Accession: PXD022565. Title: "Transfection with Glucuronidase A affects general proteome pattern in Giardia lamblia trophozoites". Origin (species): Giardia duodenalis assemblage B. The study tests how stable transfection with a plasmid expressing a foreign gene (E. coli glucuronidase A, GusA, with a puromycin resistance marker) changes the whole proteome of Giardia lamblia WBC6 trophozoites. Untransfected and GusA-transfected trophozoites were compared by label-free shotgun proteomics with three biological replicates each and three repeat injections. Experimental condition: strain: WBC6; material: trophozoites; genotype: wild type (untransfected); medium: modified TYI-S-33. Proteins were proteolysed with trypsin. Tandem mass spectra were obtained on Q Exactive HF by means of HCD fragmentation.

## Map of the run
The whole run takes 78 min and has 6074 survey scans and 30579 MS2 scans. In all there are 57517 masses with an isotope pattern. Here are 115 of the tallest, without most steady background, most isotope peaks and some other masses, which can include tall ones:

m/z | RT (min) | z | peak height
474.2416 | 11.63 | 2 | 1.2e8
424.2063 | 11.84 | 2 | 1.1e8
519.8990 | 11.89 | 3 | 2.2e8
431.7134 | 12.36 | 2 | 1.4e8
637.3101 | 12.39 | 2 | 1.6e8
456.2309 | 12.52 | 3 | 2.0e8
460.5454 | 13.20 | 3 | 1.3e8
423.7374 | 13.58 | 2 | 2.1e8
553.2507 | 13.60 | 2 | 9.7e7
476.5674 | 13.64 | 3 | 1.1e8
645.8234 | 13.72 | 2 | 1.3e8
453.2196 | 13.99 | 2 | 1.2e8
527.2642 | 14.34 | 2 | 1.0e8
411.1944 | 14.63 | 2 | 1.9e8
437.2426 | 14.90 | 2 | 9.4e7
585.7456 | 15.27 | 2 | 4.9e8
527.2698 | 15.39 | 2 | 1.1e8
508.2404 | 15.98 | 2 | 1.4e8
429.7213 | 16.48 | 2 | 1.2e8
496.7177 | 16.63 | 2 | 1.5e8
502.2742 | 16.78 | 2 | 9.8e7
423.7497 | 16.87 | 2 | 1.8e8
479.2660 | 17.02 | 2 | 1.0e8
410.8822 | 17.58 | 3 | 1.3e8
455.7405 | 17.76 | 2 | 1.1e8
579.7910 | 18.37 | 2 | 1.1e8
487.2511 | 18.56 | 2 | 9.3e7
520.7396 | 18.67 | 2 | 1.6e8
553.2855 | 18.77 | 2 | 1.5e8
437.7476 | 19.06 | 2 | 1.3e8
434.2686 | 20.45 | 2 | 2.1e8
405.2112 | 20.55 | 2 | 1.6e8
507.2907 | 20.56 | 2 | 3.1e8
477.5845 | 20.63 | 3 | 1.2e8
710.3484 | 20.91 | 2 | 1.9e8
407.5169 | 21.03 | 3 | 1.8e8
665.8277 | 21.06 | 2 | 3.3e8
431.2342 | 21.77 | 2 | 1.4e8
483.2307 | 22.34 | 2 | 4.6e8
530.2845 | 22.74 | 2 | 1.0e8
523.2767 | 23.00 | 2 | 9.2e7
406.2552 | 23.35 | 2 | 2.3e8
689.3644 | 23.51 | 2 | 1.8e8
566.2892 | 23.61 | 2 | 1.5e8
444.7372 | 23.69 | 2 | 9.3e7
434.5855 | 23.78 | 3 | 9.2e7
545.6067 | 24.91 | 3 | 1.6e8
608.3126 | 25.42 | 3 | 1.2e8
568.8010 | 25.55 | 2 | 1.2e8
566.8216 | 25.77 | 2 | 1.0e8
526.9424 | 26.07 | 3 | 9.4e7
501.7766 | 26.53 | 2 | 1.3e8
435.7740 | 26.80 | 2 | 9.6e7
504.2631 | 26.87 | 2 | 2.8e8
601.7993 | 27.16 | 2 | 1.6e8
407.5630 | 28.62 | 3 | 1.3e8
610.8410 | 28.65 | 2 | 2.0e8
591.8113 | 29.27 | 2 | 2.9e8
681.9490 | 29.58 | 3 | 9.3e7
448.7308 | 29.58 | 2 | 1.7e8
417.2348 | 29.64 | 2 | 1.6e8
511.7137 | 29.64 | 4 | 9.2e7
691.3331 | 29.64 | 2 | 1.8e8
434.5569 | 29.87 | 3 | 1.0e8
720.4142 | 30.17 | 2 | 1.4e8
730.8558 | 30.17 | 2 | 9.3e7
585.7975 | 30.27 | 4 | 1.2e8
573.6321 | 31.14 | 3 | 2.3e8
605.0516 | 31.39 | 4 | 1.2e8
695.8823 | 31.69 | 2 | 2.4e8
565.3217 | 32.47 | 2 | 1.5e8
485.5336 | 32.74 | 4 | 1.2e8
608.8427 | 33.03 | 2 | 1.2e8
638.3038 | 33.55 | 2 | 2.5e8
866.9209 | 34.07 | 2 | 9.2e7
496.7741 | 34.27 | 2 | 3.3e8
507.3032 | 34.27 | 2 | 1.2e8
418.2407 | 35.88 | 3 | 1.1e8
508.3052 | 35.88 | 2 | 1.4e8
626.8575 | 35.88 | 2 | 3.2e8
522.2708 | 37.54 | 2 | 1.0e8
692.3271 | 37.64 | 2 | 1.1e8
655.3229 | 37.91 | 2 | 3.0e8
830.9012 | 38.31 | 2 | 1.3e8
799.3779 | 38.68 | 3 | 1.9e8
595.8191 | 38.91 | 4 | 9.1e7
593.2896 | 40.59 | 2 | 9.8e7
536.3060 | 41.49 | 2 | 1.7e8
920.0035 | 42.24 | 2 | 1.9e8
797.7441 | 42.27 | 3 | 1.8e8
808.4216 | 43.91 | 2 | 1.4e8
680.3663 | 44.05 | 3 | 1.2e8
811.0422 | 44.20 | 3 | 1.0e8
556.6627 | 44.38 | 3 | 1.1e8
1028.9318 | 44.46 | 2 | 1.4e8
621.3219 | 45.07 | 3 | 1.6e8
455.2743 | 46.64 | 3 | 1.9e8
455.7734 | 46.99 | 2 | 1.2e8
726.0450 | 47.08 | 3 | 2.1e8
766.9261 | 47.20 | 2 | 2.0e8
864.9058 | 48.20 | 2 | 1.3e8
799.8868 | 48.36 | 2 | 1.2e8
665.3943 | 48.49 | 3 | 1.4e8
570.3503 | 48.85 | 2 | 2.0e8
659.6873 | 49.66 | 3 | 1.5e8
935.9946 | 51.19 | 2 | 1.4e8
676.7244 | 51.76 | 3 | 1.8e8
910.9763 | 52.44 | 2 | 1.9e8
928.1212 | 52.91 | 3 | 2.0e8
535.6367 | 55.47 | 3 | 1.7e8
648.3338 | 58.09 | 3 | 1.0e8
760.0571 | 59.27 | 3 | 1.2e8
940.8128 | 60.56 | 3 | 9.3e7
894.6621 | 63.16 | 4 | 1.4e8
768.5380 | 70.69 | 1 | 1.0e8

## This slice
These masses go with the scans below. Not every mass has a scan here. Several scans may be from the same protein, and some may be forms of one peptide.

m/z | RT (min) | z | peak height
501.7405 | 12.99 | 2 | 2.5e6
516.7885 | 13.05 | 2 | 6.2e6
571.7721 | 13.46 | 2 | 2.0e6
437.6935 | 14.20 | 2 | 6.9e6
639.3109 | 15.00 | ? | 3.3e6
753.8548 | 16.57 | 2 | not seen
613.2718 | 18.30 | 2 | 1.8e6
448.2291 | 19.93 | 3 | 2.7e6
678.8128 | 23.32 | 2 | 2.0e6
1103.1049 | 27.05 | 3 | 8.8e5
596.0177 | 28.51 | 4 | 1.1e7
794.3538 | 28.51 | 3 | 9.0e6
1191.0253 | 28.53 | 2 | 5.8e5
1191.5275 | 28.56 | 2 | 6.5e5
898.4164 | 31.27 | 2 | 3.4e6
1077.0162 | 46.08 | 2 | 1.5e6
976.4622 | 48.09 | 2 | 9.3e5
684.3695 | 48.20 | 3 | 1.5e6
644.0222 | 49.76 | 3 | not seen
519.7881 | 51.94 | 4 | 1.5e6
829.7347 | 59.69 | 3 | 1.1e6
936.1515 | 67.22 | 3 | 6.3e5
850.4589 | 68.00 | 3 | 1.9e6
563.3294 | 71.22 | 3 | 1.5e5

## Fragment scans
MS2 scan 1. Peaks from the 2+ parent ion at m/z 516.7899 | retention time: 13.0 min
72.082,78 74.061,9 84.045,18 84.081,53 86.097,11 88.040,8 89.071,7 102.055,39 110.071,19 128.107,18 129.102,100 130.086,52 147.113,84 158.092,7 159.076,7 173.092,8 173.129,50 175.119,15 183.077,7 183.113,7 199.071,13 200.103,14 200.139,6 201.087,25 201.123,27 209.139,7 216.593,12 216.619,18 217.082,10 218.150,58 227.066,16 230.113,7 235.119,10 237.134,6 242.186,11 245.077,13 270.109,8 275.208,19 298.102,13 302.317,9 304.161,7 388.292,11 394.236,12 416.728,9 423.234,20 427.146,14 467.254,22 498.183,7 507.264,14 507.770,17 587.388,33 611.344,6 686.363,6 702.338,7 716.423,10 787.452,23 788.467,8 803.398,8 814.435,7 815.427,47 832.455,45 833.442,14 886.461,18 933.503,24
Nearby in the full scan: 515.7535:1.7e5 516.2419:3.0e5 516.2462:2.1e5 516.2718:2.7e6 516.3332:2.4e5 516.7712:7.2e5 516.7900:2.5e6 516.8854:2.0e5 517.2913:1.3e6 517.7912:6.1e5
Peak annotations: 72.082 = immonium V, 74.061 = immonium T, 84.045 = immonium E-H2O, 84.081 = immonium K-NH3, 86.097 = immonium L/I, 102.055 = immonium E, 129.102 = y1-H2O, 130.086 = y1-NH3, 147.113 = y1, 173.092 = EA-CO internal, 173.129 = a2, 183.077 = EA-H2O internal, 183.113 = b2-H2O, 200.139 = y2-H2O, 201.087 = EA internal, 201.123 = b2, 218.150 = y2, 416.728 = y7++, 467.254 = y8++, 814.435 = y7-H2O, 815.427 = b7, 832.455 = y7, 886.461 = b8, 933.503 = y8
Leading candidate: VTSLREEAK
Match confidence: low

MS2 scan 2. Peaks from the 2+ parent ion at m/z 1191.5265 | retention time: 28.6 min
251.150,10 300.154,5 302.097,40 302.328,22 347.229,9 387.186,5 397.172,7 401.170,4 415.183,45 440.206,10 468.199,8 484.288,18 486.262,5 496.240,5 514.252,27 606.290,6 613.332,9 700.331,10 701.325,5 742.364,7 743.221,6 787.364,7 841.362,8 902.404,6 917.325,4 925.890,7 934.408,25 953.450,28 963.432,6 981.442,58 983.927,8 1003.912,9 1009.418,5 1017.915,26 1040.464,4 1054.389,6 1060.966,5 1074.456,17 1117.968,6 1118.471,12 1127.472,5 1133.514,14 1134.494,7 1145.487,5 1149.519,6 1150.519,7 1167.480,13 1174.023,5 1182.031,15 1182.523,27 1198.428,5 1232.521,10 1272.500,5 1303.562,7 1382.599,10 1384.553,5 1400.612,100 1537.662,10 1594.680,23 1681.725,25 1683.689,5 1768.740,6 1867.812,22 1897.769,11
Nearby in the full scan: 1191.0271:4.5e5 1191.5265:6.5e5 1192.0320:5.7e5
Peak annotations: 251.150 = HL internal, 300.154 = GEL internal, 302.097 = b3, 347.229 = y3, 387.186 = a4, 397.172 = b4-H2O, 415.183 = b4, 468.199 = WSGH internal, 484.288 = y4, 496.240 = b5-H2O, 514.252 = b5, 613.332 = y5, 700.331 = b6, 742.364 = y6, 787.364 = b7, 841.362 = y15++, 902.404 = y7, 925.890 = y16-NH3++, 934.408 = y16++, 953.450 = a9, 963.432 = b9-H2O, 981.442 = b9, 983.927 = y17++, 1017.915 = b18++, 1074.456 = b19++, 1117.968 = b20++, 1118.471 = b20++ 13C, 1127.472 = y9-H2O, 1133.514 = y20++, 1145.487 = y9, 1149.519 = b11, 1150.519 = b11 13C, 1182.031 = precursor-H2O++, 1182.523 = precursor-NH3++, 1232.521 = y10, 1303.562 = y11, 1382.599 = y12-H2O, 1400.612 = y12, 1537.662 = y13, 1594.680 = y14, 1681.725 = y15, 1768.740 = b16, 1867.812 = y16, 1897.769 = b17
Leading candidate: DGELVWSGHPASNEC(+57.02)EEHLSK as its M+1 isotope
Match confidence: very high

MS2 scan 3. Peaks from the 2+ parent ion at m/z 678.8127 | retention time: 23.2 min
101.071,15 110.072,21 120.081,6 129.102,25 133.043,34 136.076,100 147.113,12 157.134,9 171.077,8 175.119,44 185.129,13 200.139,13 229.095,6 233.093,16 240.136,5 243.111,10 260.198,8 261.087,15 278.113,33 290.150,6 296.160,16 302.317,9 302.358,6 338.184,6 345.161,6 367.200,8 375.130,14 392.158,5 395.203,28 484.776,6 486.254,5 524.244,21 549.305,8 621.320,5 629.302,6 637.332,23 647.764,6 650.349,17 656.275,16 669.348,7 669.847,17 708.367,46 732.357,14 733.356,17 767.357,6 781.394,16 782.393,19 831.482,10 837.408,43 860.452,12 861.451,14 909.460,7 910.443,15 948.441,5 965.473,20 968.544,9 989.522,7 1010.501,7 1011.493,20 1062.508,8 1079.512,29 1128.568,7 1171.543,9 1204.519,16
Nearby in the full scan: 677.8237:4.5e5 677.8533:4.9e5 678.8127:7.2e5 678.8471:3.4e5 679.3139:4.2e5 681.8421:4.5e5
Peak annotations: 101.071 = immonium Q, 136.076 = immonium Y, 157.134 = AL-CO internal, 175.119 = y1, 185.129 = AL internal, 229.095 = NN internal, 243.111 = NQ internal, 261.087 = b2-NH3, 278.113 = b2, 338.184 = y2, 375.130 = b3-NH3, 392.158 = b3, 395.203 = y3, 524.244 = y4, 637.332 = y5, 708.367 = y6, 837.408 = y7, 948.441 = y8-NH3, 965.473 = y8, 1079.512 = y9
Leading candidate: YNNQEALEGYR
Match confidence: very high

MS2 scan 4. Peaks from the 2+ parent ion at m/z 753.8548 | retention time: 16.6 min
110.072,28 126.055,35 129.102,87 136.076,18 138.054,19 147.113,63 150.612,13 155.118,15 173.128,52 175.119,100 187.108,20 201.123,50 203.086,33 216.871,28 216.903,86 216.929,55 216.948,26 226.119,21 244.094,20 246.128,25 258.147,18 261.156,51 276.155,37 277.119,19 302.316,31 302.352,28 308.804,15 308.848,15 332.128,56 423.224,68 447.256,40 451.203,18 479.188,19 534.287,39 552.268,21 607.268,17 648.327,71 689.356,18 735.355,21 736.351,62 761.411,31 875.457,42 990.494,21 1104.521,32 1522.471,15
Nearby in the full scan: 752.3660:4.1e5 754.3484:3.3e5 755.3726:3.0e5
Peak annotations: 129.102 = y1-H2O, 147.113 = y1, 173.128 = a2, 201.123 = b2, 261.156 = y2, 447.256 = y4, 534.287 = y5, 648.327 = y6, 761.411 = y7, 875.457 = y8, 990.494 = y9, 1104.521 = y10
Leading candidate: ISSDNDNINSSVNK
Match confidence: very high

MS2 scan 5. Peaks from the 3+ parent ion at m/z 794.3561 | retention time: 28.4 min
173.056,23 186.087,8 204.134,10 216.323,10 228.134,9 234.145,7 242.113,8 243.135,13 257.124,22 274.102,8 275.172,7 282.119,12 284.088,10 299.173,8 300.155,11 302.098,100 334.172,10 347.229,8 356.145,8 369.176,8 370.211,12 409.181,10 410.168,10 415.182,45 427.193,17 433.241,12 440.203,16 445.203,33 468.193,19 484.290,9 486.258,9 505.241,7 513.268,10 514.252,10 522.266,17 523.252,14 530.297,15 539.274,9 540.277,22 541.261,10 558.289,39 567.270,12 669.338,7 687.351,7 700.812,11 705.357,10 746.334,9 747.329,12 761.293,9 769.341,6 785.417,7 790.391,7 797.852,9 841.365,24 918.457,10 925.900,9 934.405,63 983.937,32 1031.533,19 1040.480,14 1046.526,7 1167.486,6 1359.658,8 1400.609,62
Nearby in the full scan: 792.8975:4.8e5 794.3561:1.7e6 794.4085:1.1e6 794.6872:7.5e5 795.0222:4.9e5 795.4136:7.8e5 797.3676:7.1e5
Peak annotations: 173.056 = b2, 234.145 = y2, 243.135 = EL internal, 274.102 = a3, 282.119 = SGH internal, 284.088 = b3-H2O, 300.155 = GEL internal, 302.098 = b3, 347.229 = y3, 415.182 = b4, 484.290 = y4, 486.258 = a5, 514.252 = b5, 700.812 = y12++, 769.341 = y13++, 797.852 = y14++, 841.365 = y15++, 925.900 = y16-NH3++, 934.405 = y16++, 983.937 = y17++, 1040.480 = y18++, 1400.609 = y12
Leading candidate: DGELVWSGHPASNEC(+57.02)EEHLSK
Match confidence: very high

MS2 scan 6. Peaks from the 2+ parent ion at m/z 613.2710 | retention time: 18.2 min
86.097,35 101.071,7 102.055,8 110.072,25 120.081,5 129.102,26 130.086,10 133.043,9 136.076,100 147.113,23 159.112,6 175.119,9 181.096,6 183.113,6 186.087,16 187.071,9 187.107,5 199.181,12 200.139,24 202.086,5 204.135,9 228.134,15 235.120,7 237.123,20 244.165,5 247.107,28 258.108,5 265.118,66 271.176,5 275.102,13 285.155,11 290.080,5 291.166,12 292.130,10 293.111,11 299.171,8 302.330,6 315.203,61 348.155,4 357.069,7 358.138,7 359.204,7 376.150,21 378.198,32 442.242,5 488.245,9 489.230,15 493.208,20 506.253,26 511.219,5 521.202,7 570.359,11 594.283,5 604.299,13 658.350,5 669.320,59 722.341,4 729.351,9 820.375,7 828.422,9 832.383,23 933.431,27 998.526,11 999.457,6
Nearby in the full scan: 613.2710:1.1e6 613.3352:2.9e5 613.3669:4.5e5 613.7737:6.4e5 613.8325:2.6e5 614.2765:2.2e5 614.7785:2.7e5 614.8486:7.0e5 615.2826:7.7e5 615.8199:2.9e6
Peak annotations: 101.071 = immonium Q, 102.055 = a1, 129.102 = y1-H2O, 130.086 = y1-NH3, 136.076 = immonium Y, 147.113 = y1, 187.107 = y2-NH3, 204.135 = y2, 265.118 = a2, 275.102 = b2-H2O, 291.166 = y3, 292.130 = YQ internal, 293.111 = b2, 376.150 = b3-H2O, 378.198 = y4, 488.245 = y5-H2O, 489.230 = y5-NH3, 506.253 = y5, 669.320 = y6, 832.383 = y7, 933.431 = y8
Leading candidate: EYTYYQSSGK
Match confidence: very high

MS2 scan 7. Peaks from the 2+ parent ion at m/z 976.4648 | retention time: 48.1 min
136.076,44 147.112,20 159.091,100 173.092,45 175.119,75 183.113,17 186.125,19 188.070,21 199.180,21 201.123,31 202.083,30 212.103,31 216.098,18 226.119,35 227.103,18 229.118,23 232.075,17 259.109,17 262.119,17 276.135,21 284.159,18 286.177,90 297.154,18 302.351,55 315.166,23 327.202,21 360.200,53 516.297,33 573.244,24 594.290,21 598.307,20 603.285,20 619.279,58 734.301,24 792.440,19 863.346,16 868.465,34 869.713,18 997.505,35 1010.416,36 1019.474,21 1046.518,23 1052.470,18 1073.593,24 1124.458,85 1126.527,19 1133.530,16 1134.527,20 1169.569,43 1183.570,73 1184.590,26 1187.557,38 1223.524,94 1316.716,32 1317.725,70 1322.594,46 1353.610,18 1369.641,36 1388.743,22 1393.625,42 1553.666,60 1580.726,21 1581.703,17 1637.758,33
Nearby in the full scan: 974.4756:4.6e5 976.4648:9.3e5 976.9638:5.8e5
Peak annotations: 173.092 = b2, 175.119 = y1, 286.177 = b3, 360.200 = y3, 619.279 = y6, 734.301 = y7, 863.346 = y8, 1010.416 = y9, 1124.458 = y10, 1223.524 = y11, 1322.594 = y12, 1393.625 = y13, 1553.666 = y14
Leading candidate: TALIC(+57.02)AVVNFEDGSDGQR
Match confidence: very high

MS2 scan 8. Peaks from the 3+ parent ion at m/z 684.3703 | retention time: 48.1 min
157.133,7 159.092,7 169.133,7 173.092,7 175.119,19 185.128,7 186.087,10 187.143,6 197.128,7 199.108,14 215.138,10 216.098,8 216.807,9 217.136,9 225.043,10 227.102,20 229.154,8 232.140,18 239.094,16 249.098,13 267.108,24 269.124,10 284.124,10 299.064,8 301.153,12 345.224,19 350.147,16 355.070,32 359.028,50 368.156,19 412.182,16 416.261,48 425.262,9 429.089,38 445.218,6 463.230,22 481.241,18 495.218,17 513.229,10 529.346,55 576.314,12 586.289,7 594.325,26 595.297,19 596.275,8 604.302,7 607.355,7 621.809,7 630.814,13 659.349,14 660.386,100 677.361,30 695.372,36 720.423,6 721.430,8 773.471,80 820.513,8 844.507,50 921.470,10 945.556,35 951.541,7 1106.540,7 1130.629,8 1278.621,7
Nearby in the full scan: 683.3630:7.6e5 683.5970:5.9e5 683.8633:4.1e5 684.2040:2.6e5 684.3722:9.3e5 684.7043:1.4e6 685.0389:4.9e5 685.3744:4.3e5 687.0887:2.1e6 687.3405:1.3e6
Peak annotations: 157.133 = AI-CO internal, 173.092 = TA internal, 175.119 = y1, 185.128 = AI internal, 186.087 = GQ internal, 187.143 = TI-CO internal, 197.128 = TI-H2O internal, 199.108 = TP internal, 215.138 = TI internal, 227.102 = PE internal, 232.140 = y2, 249.098 = b2-H2O, 267.108 = b2, 284.124 = PEG internal, 301.153 = QTA internal, 345.224 = y3, 350.147 = b3-H2O, 368.156 = b3, 412.182 = PEGQ internal, 416.261 = y4, 463.230 = b4-H2O, 481.241 = b4, 513.229 = PEGQT internal, 529.346 = y5, 576.314 = b5-H2O, 594.325 = b5, 595.297 = b11-H2O++, 604.302 = b11++, 630.814 = b12-H2O++, 660.386 = y6, 677.361 = b6-H2O, 695.372 = b6, 773.471 = y7, 844.507 = y8, 921.470 = b8, 945.556 = y9, 1106.540 = b10, 1130.629 = y11, 1278.621 = b12
Leading candidate: EHTIITPEGQTAIMIALGR
Match confidence: very high

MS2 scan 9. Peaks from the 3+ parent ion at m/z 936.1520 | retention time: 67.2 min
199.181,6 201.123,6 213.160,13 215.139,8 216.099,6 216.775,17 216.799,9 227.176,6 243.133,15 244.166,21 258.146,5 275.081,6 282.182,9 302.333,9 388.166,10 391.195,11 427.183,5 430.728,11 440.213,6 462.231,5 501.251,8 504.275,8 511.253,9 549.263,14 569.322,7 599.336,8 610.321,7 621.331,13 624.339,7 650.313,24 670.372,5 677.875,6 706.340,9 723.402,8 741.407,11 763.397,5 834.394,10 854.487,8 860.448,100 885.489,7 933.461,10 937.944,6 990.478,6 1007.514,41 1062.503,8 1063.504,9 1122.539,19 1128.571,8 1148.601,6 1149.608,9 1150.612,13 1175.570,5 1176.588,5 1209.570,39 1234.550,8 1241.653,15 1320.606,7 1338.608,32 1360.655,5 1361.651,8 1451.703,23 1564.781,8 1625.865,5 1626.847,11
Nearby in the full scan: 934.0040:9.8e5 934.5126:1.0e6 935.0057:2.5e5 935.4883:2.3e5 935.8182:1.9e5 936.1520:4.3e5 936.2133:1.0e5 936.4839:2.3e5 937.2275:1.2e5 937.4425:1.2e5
Peak annotations: 199.181 = LL-CO internal, 201.123 = LS internal, 213.160 = b2, 215.139 = IT internal, 227.176 = LL internal, 243.133 = LE internal, 258.146 = SVA internal, 275.081 = C(+57.02)N internal, 282.182 = b3-H2O, 388.166 = IC(+57.02)N internal, 391.195 = y3, 430.728 = y8++, 462.231 = y4, 501.251 = IC(+57.02)NL internal, 549.263 = y5, 599.336 = b6, 650.313 = y6, 670.372 = b7, 723.402 = b8-H2O, 741.407 = b8, 763.397 = y7, 854.487 = b9, 860.448 = y8, 990.478 = y9-NH3, 1007.514 = y9, 1122.539 = y10, 1128.571 = b11, 1209.570 = y11, 1241.653 = b12, 1320.606 = y12-H2O, 1338.608 = y12, 1451.703 = y13, 1564.781 = y14
Leading candidate: VLSVAEAAIC(+57.02)NLLLESDFPITSATDR as its M+1 isotope
Match confidence: very high
Source protein: Putative Sec1 (QR46_4329, A0A132NPK8)

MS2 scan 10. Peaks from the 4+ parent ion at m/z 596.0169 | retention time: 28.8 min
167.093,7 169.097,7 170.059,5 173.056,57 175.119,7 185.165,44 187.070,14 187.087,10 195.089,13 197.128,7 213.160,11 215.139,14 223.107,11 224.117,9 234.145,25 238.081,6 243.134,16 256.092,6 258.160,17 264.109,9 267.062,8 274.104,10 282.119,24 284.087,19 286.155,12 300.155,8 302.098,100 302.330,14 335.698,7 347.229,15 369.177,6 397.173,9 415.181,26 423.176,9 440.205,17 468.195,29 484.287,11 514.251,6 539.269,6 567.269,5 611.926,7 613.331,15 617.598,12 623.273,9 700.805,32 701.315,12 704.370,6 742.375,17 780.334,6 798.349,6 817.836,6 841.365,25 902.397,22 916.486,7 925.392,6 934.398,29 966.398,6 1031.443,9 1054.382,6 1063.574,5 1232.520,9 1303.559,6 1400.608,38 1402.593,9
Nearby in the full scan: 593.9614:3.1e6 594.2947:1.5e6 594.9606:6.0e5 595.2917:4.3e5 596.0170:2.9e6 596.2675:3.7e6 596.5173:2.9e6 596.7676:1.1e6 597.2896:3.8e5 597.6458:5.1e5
The same neutral mass as scan 5, at another charge and at about the same time. Shared peaks include scan 5's b5, y2, y3, y4, y12, y12++, y15++ and y16++.
Peak annotations: 167.093 = GH-CO internal, 169.097 = PA internal, 173.056 = b2, 185.165 = LV-CO internal, 187.070 = GE internal, 195.089 = GH internal, 213.160 = LV internal, 215.139 = EL-CO internal, 234.145 = y2, 243.134 = EL internal, 258.160 = VW-CO internal, 264.109 = SGH-H2O internal, 274.104 = a3, 282.119 = SGH internal, 284.087 = b3-H2O, 286.155 = VW internal, 300.155 = GEL internal, 302.098 = b3, 347.229 = y3, 397.173 = b4-H2O, 415.181 = b4, 468.195 = WSGH internal, 484.287 = y4, 514.251 = b5, 613.331 = y5, 623.273 = y16+++, 700.805 = y12++, 742.375 = y6, 841.365 = y15++, 902.397 = y7, 925.392 = y16-H2O++, 934.398 = y16++, 1031.443 = y8, 1232.520 = y10, 1303.559 = y11, 1400.608 = y12
Leading candidate: DGELVWSGHPASNEC(+57.02)EEHLSK
Match confidence: very high

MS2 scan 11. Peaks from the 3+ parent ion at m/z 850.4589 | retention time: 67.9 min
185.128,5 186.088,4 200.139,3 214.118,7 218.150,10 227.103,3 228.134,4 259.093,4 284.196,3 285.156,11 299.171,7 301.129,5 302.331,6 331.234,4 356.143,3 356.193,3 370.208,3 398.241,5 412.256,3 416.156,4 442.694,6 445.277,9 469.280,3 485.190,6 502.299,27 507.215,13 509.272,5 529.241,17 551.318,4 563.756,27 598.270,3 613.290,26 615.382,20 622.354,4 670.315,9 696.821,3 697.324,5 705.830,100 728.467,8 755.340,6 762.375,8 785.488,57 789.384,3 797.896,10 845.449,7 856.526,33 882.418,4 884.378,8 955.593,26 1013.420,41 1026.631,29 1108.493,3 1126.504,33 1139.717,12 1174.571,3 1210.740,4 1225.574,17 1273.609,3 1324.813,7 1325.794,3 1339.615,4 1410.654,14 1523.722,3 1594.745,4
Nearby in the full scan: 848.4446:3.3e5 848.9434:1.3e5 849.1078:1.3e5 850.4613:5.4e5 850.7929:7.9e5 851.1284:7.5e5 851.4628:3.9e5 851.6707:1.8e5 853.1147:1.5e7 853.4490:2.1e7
Peak annotations: 185.128 = AL internal, 186.088 = NA internal, 200.139 = y2-H2O, 214.118 = VN internal, 218.150 = y2, 227.103 = PE internal, 228.134 = NI internal, 259.093 = EE internal, 284.196 = LAV internal, 285.156 = VNA internal, 299.171 = NAL internal, 301.129 = b2, 331.234 = y3, 356.143 = PEE internal, 356.193 = GNIA internal, 370.208 = NALA internal, 398.241 = LVNA internal, 416.156 = b3, 442.694 = b7++, 445.277 = y4, 485.190 = PEEE internal, 502.299 = y5, 507.215 = b8++, 529.241 = b4, 563.756 = b9++, 598.270 = PEEEL internal, 613.290 = b10++, 615.382 = y6, 670.315 = b11++, 696.821 = b12-H2O++, 697.324 = b12-NH3++, 705.830 = b12++, 728.467 = y7, 755.340 = b6, 762.375 = b13++, 785.488 = y8, 789.384 = b14-NH3++, 797.896 = b14++, 856.526 = y9, 884.378 = b7, 955.593 = y10, 1013.420 = b8, 1026.631 = y11, 1108.493 = b9-H2O, 1126.504 = b9, 1139.717 = y12, 1225.574 = b10, 1339.615 = b11, 1410.654 = b12
Leading candidate: HYDLPEEELVNALAVAGIIGNIAK
Match confidence: very high

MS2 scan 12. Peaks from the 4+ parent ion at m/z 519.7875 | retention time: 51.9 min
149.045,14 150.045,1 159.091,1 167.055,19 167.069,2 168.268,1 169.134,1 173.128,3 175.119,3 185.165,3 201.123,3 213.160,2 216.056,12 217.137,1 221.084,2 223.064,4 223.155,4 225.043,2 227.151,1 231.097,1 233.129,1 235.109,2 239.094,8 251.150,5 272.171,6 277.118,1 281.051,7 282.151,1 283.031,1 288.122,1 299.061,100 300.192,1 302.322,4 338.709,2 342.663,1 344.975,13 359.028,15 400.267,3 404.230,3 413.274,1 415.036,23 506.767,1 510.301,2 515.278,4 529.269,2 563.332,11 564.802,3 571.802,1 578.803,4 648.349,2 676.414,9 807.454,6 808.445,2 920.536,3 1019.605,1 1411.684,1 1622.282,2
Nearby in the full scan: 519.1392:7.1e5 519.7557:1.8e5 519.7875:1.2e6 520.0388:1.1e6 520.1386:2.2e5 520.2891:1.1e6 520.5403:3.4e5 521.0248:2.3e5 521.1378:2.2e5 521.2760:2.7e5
Peak annotations: 175.119 = y1, 223.155 = a2, 251.150 = b2, 272.171 = y2, 282.151 = b5-H2O++, 300.192 = SLV internal, 338.709 = y5++, 400.267 = y3, 404.230 = y6++, 413.274 = SLVL internal, 510.301 = y8++, 529.269 = b9++, 563.332 = y4, 578.803 = b10++, 676.414 = y5, 807.454 = y6, 920.536 = y7, 1019.605 = y8
Leading candidate: HLSKDFESLVLMLYKPR
Match confidence: very high

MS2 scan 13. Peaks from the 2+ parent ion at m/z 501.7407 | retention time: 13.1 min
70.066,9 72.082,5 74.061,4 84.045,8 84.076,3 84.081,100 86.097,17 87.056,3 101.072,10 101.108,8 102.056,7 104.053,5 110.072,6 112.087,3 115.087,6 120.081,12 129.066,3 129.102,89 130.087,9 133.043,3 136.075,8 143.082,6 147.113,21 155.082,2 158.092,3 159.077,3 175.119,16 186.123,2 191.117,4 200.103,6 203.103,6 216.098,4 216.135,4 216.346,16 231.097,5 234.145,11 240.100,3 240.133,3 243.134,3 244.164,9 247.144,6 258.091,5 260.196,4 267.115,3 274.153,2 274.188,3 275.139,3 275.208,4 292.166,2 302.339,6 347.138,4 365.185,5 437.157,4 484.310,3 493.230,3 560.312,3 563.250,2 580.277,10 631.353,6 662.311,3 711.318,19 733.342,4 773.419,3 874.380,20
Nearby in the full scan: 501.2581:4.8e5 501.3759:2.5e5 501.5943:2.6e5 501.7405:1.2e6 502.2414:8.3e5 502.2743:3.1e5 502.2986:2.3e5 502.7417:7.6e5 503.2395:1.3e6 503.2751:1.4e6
Peak annotations: 84.045 = immonium Q-NH3, 84.081 = immonium K-NH3, 101.072 = immonium Q, 101.108 = a1, 104.053 = immonium M, 129.102 = y1-H2O, 130.087 = y1-NH3, 136.075 = immonium Y, 147.113 = y1, 216.135 = y2-H2O, 234.145 = y2, 274.153 = b2-H2O, 275.139 = b2-NH3, 292.166 = b2, 347.138 = MSQ internal, 365.185 = y3, 493.230 = precursor-NH3++, 563.250 = y5-NH3, 580.277 = y5, 711.318 = y6, 874.380 = y7
Leading candidate: KYMSQMSK
Match confidence: very high
Source protein: Uncharacterized protein (QR46_0388, A0A132NZM9)

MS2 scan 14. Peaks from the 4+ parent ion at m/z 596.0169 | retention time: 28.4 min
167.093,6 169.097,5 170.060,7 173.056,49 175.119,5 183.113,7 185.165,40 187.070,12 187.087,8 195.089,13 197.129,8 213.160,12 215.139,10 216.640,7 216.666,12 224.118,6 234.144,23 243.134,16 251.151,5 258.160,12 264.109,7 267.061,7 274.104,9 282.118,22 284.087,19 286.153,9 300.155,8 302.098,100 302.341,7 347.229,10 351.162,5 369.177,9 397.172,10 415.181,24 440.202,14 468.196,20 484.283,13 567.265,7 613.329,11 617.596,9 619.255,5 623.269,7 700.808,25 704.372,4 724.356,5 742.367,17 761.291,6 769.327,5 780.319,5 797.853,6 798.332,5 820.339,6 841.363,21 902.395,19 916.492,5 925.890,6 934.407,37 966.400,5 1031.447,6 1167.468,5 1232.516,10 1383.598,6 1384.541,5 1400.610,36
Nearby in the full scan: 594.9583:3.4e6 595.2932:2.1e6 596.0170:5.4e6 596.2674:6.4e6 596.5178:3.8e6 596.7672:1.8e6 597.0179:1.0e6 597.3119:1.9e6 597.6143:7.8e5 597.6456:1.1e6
Same precursor as scan 10 and at about the same time. The peaks in common include that scan's y7, y8, y10, y12, y12++, y15++, y16++ and y16+++.
Peak annotations: 167.093 = GH-CO internal, 169.097 = PA internal, 173.056 = b2, 185.165 = LV-CO internal, 187.070 = GE internal, 195.089 = GH internal, 213.160 = LV internal, 215.139 = EL-CO internal, 234.144 = y2, 243.134 = EL internal, 251.151 = HL internal, 258.160 = VW-CO internal, 264.109 = SGH-H2O internal, 274.104 = a3, 282.118 = SGH internal, 284.087 = b3-H2O, 286.153 = VW internal, 300.155 = GEL internal, 302.098 = b3, 347.229 = y3, 397.172 = b4-H2O, 415.181 = b4, 468.196 = WSGH internal, 484.283 = y4, 613.329 = y5, 623.269 = y16+++, 700.808 = y12++, 724.356 = y6-H2O, 742.367 = y6, 769.327 = y13++, 797.853 = y14++, 820.339 = b15++, 841.363 = y15++, 902.395 = y7, 925.890 = y16-NH3++, 934.407 = y16++, 1031.447 = y8, 1232.516 = y10, 1383.598 = y12-NH3, 1400.610 = y12
Leading candidate: DGELVWSGHPASNEC(+57.02)EEHLSK
Match confidence: very high

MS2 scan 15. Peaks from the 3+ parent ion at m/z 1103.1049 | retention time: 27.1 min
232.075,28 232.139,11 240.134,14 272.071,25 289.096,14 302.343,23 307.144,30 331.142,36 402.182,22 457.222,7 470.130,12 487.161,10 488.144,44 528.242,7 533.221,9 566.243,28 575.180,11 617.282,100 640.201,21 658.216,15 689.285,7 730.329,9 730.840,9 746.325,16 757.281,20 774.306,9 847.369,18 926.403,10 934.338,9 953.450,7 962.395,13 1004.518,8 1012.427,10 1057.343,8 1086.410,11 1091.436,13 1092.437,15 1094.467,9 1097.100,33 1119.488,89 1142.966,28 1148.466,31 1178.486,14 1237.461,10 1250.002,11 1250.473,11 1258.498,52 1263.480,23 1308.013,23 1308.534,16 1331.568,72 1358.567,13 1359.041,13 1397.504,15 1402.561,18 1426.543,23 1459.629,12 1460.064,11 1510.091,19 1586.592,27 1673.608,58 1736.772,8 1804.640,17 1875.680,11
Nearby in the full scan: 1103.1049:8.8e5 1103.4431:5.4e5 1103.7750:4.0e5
Peak annotations: 272.071 = b2-NH3, 289.096 = b2, 307.144 = y2, 487.161 = b4-H2O, 488.144 = b4-NH3, 566.243 = y4, 575.180 = b5-NH3, 730.329 = y12++, 774.306 = b7-H2O, 926.403 = y15++, 934.338 = b8-H2O, 1012.427 = y17++, 1086.410 = b19-NH3++, 1092.437 = y18++, 1097.100 = precursor-H2O+++, 1119.488 = y9, 1142.966 = y19++, 1178.486 = y20++, 1258.498 = y21++, 1331.568 = y11, 1358.567 = y23++, 1736.772 = y14
Leading candidate: QC(+57.02)TDSTVC(+57.02)ATC(+57.02)GDDNYKPDPENNVC(+57.02)VC(+57.02)K
Match confidence: very high
Further peaks fit a co-eluting peptide: AC(+57.02)VAMSC(+57.02)YDGEDTEPC(+57.02)QGR (2+), giving 232.075 = b2, 232.139 = y2, 331.142 = b3, 402.182 = b4, 533.221 = b5, 617.282 = y5, 746.325 = y6, 847.369 = y7, 962.395 = y8, 1091.436 = y9, 1148.466 = y10, 1426.543 = y12, 1586.592 = y13, 1673.608 = y14, 1875.680 = y16

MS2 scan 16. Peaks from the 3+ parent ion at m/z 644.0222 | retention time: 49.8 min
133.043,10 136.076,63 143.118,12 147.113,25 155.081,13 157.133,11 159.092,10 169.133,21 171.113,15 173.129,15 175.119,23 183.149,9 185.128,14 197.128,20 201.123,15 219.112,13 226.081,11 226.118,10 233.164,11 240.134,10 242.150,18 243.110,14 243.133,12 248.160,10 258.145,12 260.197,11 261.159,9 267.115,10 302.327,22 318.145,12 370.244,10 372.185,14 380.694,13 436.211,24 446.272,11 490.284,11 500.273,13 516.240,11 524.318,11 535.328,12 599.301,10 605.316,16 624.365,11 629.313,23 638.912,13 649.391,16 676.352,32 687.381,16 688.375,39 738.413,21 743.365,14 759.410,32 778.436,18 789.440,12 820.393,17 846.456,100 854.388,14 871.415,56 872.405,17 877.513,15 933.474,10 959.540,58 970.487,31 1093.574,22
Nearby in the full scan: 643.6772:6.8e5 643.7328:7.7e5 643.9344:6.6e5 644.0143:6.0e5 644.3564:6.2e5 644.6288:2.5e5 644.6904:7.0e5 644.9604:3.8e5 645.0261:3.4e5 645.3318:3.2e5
Peak annotations: 147.113 = y1, 226.118 = b2-H2O, 260.197 = y2, 624.365 = b6, 649.391 = y5, 738.413 = b7, 778.436 = y6, 1093.574 = y9
Leading candidate: DKPLAVNVSEVEFLELK
Match confidence: high
Further peaks fit a co-eluting peptide: KEELENQVIGLADELTK (3+), giving 248.160 = y2, 258.145 = b2, 490.284 = y4, 500.273 = b4, 605.316 = y5, 629.313 = b5, 676.352 = y6, 846.456 = y8, 871.415 = b7, 959.540 = y9, 970.487 = b8

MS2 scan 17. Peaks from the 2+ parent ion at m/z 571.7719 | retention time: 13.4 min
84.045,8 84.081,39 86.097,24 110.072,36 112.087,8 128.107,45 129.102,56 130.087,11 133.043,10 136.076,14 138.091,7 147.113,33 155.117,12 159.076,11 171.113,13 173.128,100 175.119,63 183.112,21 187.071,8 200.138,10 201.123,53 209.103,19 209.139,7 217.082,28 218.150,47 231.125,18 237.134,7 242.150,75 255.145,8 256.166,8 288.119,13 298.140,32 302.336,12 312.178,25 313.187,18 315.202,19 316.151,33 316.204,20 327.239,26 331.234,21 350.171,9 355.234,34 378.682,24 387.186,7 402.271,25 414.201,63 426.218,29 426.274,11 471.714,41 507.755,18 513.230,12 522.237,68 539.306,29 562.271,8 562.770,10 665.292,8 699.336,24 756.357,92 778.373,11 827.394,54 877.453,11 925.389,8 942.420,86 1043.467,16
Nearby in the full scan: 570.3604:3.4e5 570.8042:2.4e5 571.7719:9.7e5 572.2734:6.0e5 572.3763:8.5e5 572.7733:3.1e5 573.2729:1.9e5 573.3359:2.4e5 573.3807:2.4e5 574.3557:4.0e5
Peak annotations: 86.097 = immonium L/I, 110.072 = immonium H, 112.087 = immonium R-NH3, 133.043 = immonium C(cam), 159.076 = DA-CO internal, 173.128 = a2, 175.119 = y1, 183.112 = b2-H2O, 187.071 = DA internal, 201.123 = b2, 217.082 = TD internal, 288.119 = TDA internal, 298.140 = b3-H2O, 312.178 = y2, 316.151 = b3, 350.171 = y5++, 378.682 = y6++, 387.186 = b4, 414.201 = y7++, 426.218 = y3, 471.714 = y8++, 513.230 = y9-H2O++, 522.237 = y9++, 539.306 = y4, 562.770 = precursor-H2O++, 699.336 = y5, 756.357 = y6, 827.394 = y7, 925.389 = y8-NH3, 942.420 = y8, 1043.467 = y9
Leading candidate: VTDAGC(+57.02)LNHR
Match confidence: very high

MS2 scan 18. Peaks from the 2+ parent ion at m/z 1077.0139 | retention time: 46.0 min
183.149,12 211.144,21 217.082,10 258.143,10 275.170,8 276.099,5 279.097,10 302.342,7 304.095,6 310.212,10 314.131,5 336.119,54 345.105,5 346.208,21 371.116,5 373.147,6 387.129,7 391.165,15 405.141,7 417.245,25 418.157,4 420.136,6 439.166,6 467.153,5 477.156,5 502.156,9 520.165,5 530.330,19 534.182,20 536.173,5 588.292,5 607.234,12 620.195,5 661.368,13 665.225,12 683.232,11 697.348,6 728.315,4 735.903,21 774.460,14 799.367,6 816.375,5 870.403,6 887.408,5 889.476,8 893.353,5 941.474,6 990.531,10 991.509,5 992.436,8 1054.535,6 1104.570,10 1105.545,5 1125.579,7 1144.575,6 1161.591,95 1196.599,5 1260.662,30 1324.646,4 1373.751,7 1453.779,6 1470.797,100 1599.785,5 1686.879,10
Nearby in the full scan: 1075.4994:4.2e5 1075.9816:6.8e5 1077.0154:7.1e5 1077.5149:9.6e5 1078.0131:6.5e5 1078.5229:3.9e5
Peak annotations: 183.149 = PL-CO internal, 211.144 = PL internal, 217.082 = SE internal, 258.143 = y2-NH3, 275.170 = y2, 276.099 = GMS internal, 279.097 = b2, 304.095 = DGM internal, 310.212 = PLV internal, 314.131 = SEP internal, 336.119 = b3, 346.208 = y3, 405.141 = GMSE internal, 417.245 = y4, 439.166 = a4, 467.153 = b4, 530.330 = y5, 661.368 = y6, 665.225 = b6-H2O, 683.232 = b6, 735.903 = y14++, 774.460 = y7, 889.476 = y8, 990.531 = y9, 992.436 = b9, 1104.570 = y10, 1144.575 = y11-NH3, 1161.591 = y11, 1260.662 = y12, 1373.751 = y13, 1453.779 = y14-NH3, 1470.797 = y14, 1686.879 = y16
Leading candidate: YDGMSEPLVGNTDLMLAAQK
Match confidence: very high

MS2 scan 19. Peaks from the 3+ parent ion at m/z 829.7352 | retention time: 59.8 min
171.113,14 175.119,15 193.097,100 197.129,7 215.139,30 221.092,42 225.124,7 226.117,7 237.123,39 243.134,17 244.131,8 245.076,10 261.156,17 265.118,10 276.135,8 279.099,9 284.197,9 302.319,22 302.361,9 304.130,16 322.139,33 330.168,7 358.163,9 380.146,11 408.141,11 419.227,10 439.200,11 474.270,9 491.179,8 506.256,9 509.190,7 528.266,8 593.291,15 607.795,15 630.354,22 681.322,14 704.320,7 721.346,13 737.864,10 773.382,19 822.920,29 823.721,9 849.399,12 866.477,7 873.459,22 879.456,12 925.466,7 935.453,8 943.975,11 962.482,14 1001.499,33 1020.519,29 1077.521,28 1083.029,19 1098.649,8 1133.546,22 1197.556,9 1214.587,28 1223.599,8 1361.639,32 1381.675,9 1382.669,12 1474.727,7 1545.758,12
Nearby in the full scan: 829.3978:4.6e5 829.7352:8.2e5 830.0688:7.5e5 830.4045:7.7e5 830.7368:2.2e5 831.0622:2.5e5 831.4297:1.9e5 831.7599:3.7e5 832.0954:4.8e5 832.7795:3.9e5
Peak annotations: 171.113 = VA internal, 193.097 = a2, 215.139 = EI-CO internal, 221.092 = b2, 225.124 = EI-H2O internal, 237.123 = YT-CO internal, 243.134 = EI internal, 244.131 = y2-NH3, 245.076 = DE internal, 261.156 = y2, 265.118 = YT internal, 279.099 = YD internal, 284.197 = IVA internal, 304.130 = b3-H2O, 322.139 = b3, 358.163 = DEI internal, 380.146 = TYD internal, 408.141 = YDE internal, 419.227 = y4, 506.256 = y5, 509.190 = TYDE internal, 593.291 = y6, 607.795 = y11++, 681.322 = y12++, 704.320 = y7-NH3, 721.346 = y7, 737.864 = y13++, 773.382 = y14++, 822.920 = y15++, 823.721 = precursor-NH3+++, 849.399 = y8, 879.456 = y16++, 935.453 = y17-NH3++, 943.975 = y17++, 962.482 = y9, 1001.499 = y18++, 1077.521 = y10, 1083.029 = y19++, 1133.546 = y20++, 1197.556 = y11-NH3, 1214.587 = y11, 1361.639 = y12, 1474.727 = y13, 1545.758 = y14
Leading candidate: GYTYDEIVAIFHDLQQSSSANK as its M+1 isotope
Match confidence: very high

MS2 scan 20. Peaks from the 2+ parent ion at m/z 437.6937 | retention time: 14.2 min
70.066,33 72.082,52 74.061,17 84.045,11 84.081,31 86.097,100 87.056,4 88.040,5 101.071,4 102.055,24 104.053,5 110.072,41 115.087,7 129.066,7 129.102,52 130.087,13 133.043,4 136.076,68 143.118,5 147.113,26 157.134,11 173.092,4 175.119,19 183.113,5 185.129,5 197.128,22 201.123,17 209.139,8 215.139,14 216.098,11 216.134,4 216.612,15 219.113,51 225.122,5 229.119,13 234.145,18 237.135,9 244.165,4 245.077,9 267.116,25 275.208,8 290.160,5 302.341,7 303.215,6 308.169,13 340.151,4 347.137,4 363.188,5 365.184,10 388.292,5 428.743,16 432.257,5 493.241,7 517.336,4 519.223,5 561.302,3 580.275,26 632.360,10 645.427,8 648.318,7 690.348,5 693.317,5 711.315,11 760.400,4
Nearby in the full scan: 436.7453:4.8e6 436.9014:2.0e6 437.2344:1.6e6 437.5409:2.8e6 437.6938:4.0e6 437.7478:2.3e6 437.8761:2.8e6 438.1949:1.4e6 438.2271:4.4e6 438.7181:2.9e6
Against scan 13, the neutral mass is about 128.09 Da lighter. Shared peaks include scan 13's y1, y2, y3, y5 and y6.
Peak annotations: 84.045 = immonium Q-NH3, 84.081 = immonium K-NH3, 101.071 = immonium Q, 104.053 = immonium M, 129.102 = y1-H2O, 130.087 = y1-NH3, 136.076 = immonium Y, 147.113 = y1, 216.134 = y2-H2O, 234.145 = y2, 267.116 = a2, 347.137 = MSQ internal, 365.184 = y3, 493.241 = y4, 580.275 = y5, 711.315 = y6
Leading candidate: YMSQMSK
Match confidence: very high
Source protein: Uncharacterized protein (QR46_0388, A0A132NZM9)

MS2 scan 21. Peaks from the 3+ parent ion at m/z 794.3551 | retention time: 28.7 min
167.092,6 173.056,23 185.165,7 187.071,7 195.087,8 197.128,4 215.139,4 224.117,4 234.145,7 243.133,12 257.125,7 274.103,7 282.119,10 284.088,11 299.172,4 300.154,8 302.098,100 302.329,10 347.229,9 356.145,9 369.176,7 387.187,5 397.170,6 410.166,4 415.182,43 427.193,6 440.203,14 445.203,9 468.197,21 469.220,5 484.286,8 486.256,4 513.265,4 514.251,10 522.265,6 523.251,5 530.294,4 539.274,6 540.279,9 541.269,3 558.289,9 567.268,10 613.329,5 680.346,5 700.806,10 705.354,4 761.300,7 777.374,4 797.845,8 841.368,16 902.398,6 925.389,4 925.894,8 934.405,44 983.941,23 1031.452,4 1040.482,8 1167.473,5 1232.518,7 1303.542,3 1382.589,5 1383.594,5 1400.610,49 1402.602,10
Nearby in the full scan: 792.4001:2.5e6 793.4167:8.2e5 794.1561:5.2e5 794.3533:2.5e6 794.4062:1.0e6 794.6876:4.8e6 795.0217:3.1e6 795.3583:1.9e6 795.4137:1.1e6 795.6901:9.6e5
Same precursor as scan 5 and at about the same time. The peaks in common include that scan's y4, y12, y12++, y14++, y15++, y16++, y17++ and y18++.
Peak annotations: 167.092 = GH-CO internal, 173.056 = b2, 187.071 = GE internal, 195.087 = GH internal, 215.139 = EL-CO internal, 234.145 = y2, 243.133 = EL internal, 274.103 = a3, 282.119 = SGH internal, 284.088 = b3-H2O, 300.154 = GEL internal, 302.098 = b3, 347.229 = y3, 387.187 = a4, 397.170 = b4-H2O, 415.182 = b4, 468.197 = WSGH internal, 484.286 = y4, 486.256 = a5, 514.251 = b5, 613.329 = y5, 700.806 = y12++, 797.845 = y14++, 841.368 = y15++, 902.398 = y7, 925.389 = y16-H2O++, 925.894 = y16-NH3++, 934.405 = y16++, 983.941 = y17++, 1031.452 = y8, 1040.482 = y18++, 1232.518 = y10, 1303.542 = y11, 1382.589 = y12-H2O, 1383.594 = y12-NH3, 1400.610 = y12
Leading candidate: DGELVWSGHPASNEC(+57.02)EEHLSK
Match confidence: very high

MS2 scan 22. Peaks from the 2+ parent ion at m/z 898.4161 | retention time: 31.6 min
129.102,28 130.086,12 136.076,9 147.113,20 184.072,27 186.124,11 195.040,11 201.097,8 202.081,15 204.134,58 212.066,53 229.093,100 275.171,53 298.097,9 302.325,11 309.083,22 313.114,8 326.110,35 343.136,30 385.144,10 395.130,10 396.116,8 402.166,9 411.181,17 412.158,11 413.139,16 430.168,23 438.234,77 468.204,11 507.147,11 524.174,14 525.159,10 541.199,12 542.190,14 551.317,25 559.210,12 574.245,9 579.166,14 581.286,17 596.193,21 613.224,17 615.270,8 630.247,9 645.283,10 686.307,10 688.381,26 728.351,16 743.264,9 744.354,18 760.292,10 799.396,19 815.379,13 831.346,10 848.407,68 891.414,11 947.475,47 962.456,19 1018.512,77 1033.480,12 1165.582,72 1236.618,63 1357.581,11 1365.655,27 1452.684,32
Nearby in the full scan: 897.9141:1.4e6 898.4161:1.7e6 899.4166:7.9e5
Peak annotations: no ion series assigned
Leading candidate: no reliable match
Several fragments fit a peptide of similar m/z: NNNSEAFAVC(+57.02)HIYAGK (2+), giving 147.113 = y1, 204.134 = y2, 229.093 = b2, 275.171 = y3, 343.136 = b3, 430.168 = b4, 438.234 = y4, 551.317 = y5, 559.210 = b5, 630.247 = b6, 688.381 = y6, 848.407 = y7, 947.475 = y8, 1018.512 = y9, 1165.582 = y10, 1236.618 = y11, 1365.655 = y12

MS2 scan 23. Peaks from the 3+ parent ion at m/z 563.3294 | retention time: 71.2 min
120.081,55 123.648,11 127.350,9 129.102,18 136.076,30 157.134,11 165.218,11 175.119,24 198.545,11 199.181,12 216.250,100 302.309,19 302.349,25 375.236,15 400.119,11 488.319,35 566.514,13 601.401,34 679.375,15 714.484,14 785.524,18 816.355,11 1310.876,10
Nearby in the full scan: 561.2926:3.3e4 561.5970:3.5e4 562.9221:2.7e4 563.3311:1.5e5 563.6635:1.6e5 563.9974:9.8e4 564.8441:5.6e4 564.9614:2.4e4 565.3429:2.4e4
Peak annotations: 120.081 = immonium F, 175.119 = y1, 375.236 = y3, 488.319 = y4, 601.401 = y5, 714.484 = y6, 785.524 = y7
Leading candidate: NTLINEAFAILLSLR
Match confidence: high

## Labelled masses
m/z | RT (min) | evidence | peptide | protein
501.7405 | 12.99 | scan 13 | KYMSQMSK | Uncharacterized protein (A0A132NZM9)
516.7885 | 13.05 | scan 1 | VTSLREEAK (uncertain) | -
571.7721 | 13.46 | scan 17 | VTDAGC(+57.02)LNHR | -
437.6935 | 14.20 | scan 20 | YMSQMSK | Uncharacterized protein (A0A132NZM9)
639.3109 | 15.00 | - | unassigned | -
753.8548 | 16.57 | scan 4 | ISSDNDNINSSVNK | -
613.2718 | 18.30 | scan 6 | EYTYYQSSGK | -
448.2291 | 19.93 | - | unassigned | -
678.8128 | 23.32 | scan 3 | YNNQEALEGYR | -
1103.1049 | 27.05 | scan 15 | QC(+57.02)TDSTVC(+57.02)ATC(+57.02)GDDNYKPDPENNVC(+57.02)VC(+57.02)K | -
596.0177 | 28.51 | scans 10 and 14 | DGELVWSGHPASNEC(+57.02)EEHLSK | -
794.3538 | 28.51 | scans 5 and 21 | DGELVWSGHPASNEC(+57.02)EEHLSK | -
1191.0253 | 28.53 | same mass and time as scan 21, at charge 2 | DGELVWSGHPASNEC(+57.02)EEHLSK | -
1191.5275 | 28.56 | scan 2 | DGELVWSGHPASNEC(+57.02)EEHLSK as its M+1 isotope | -
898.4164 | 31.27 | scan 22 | unassigned | -
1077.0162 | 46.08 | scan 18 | YDGMSEPLVGNTDLMLAAQK | -
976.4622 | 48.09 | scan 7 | TALIC(+57.02)AVVNFEDGSDGQR | -
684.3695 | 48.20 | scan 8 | EHTIITPEGQTAIMIALGR | -
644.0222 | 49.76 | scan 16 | DKPLAVNVSEVEFLELK | -
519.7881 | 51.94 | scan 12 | HLSKDFESLVLMLYKPR | -
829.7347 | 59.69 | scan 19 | GYTYDEIVAIFHDLQQSSSANK as its M+1 isotope | -
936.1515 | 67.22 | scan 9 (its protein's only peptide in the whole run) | VLSVAEAAIC(+57.02)NLLLESDFPITSATDR as its M+1 isotope | Putative Sec1 (A0A132NPK8) (rests on one peptide)
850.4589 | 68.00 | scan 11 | HYDLPEEELVNALAVAGIIGNIAK | -
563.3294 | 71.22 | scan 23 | NTLINEAFAILLSLR | -

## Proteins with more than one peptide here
- Scans 13 and 20: 2 peptides of Uncharacterized protein (QR46_0388, A0A132NZM9). These scans cover residues 124-131 of its 174 residues.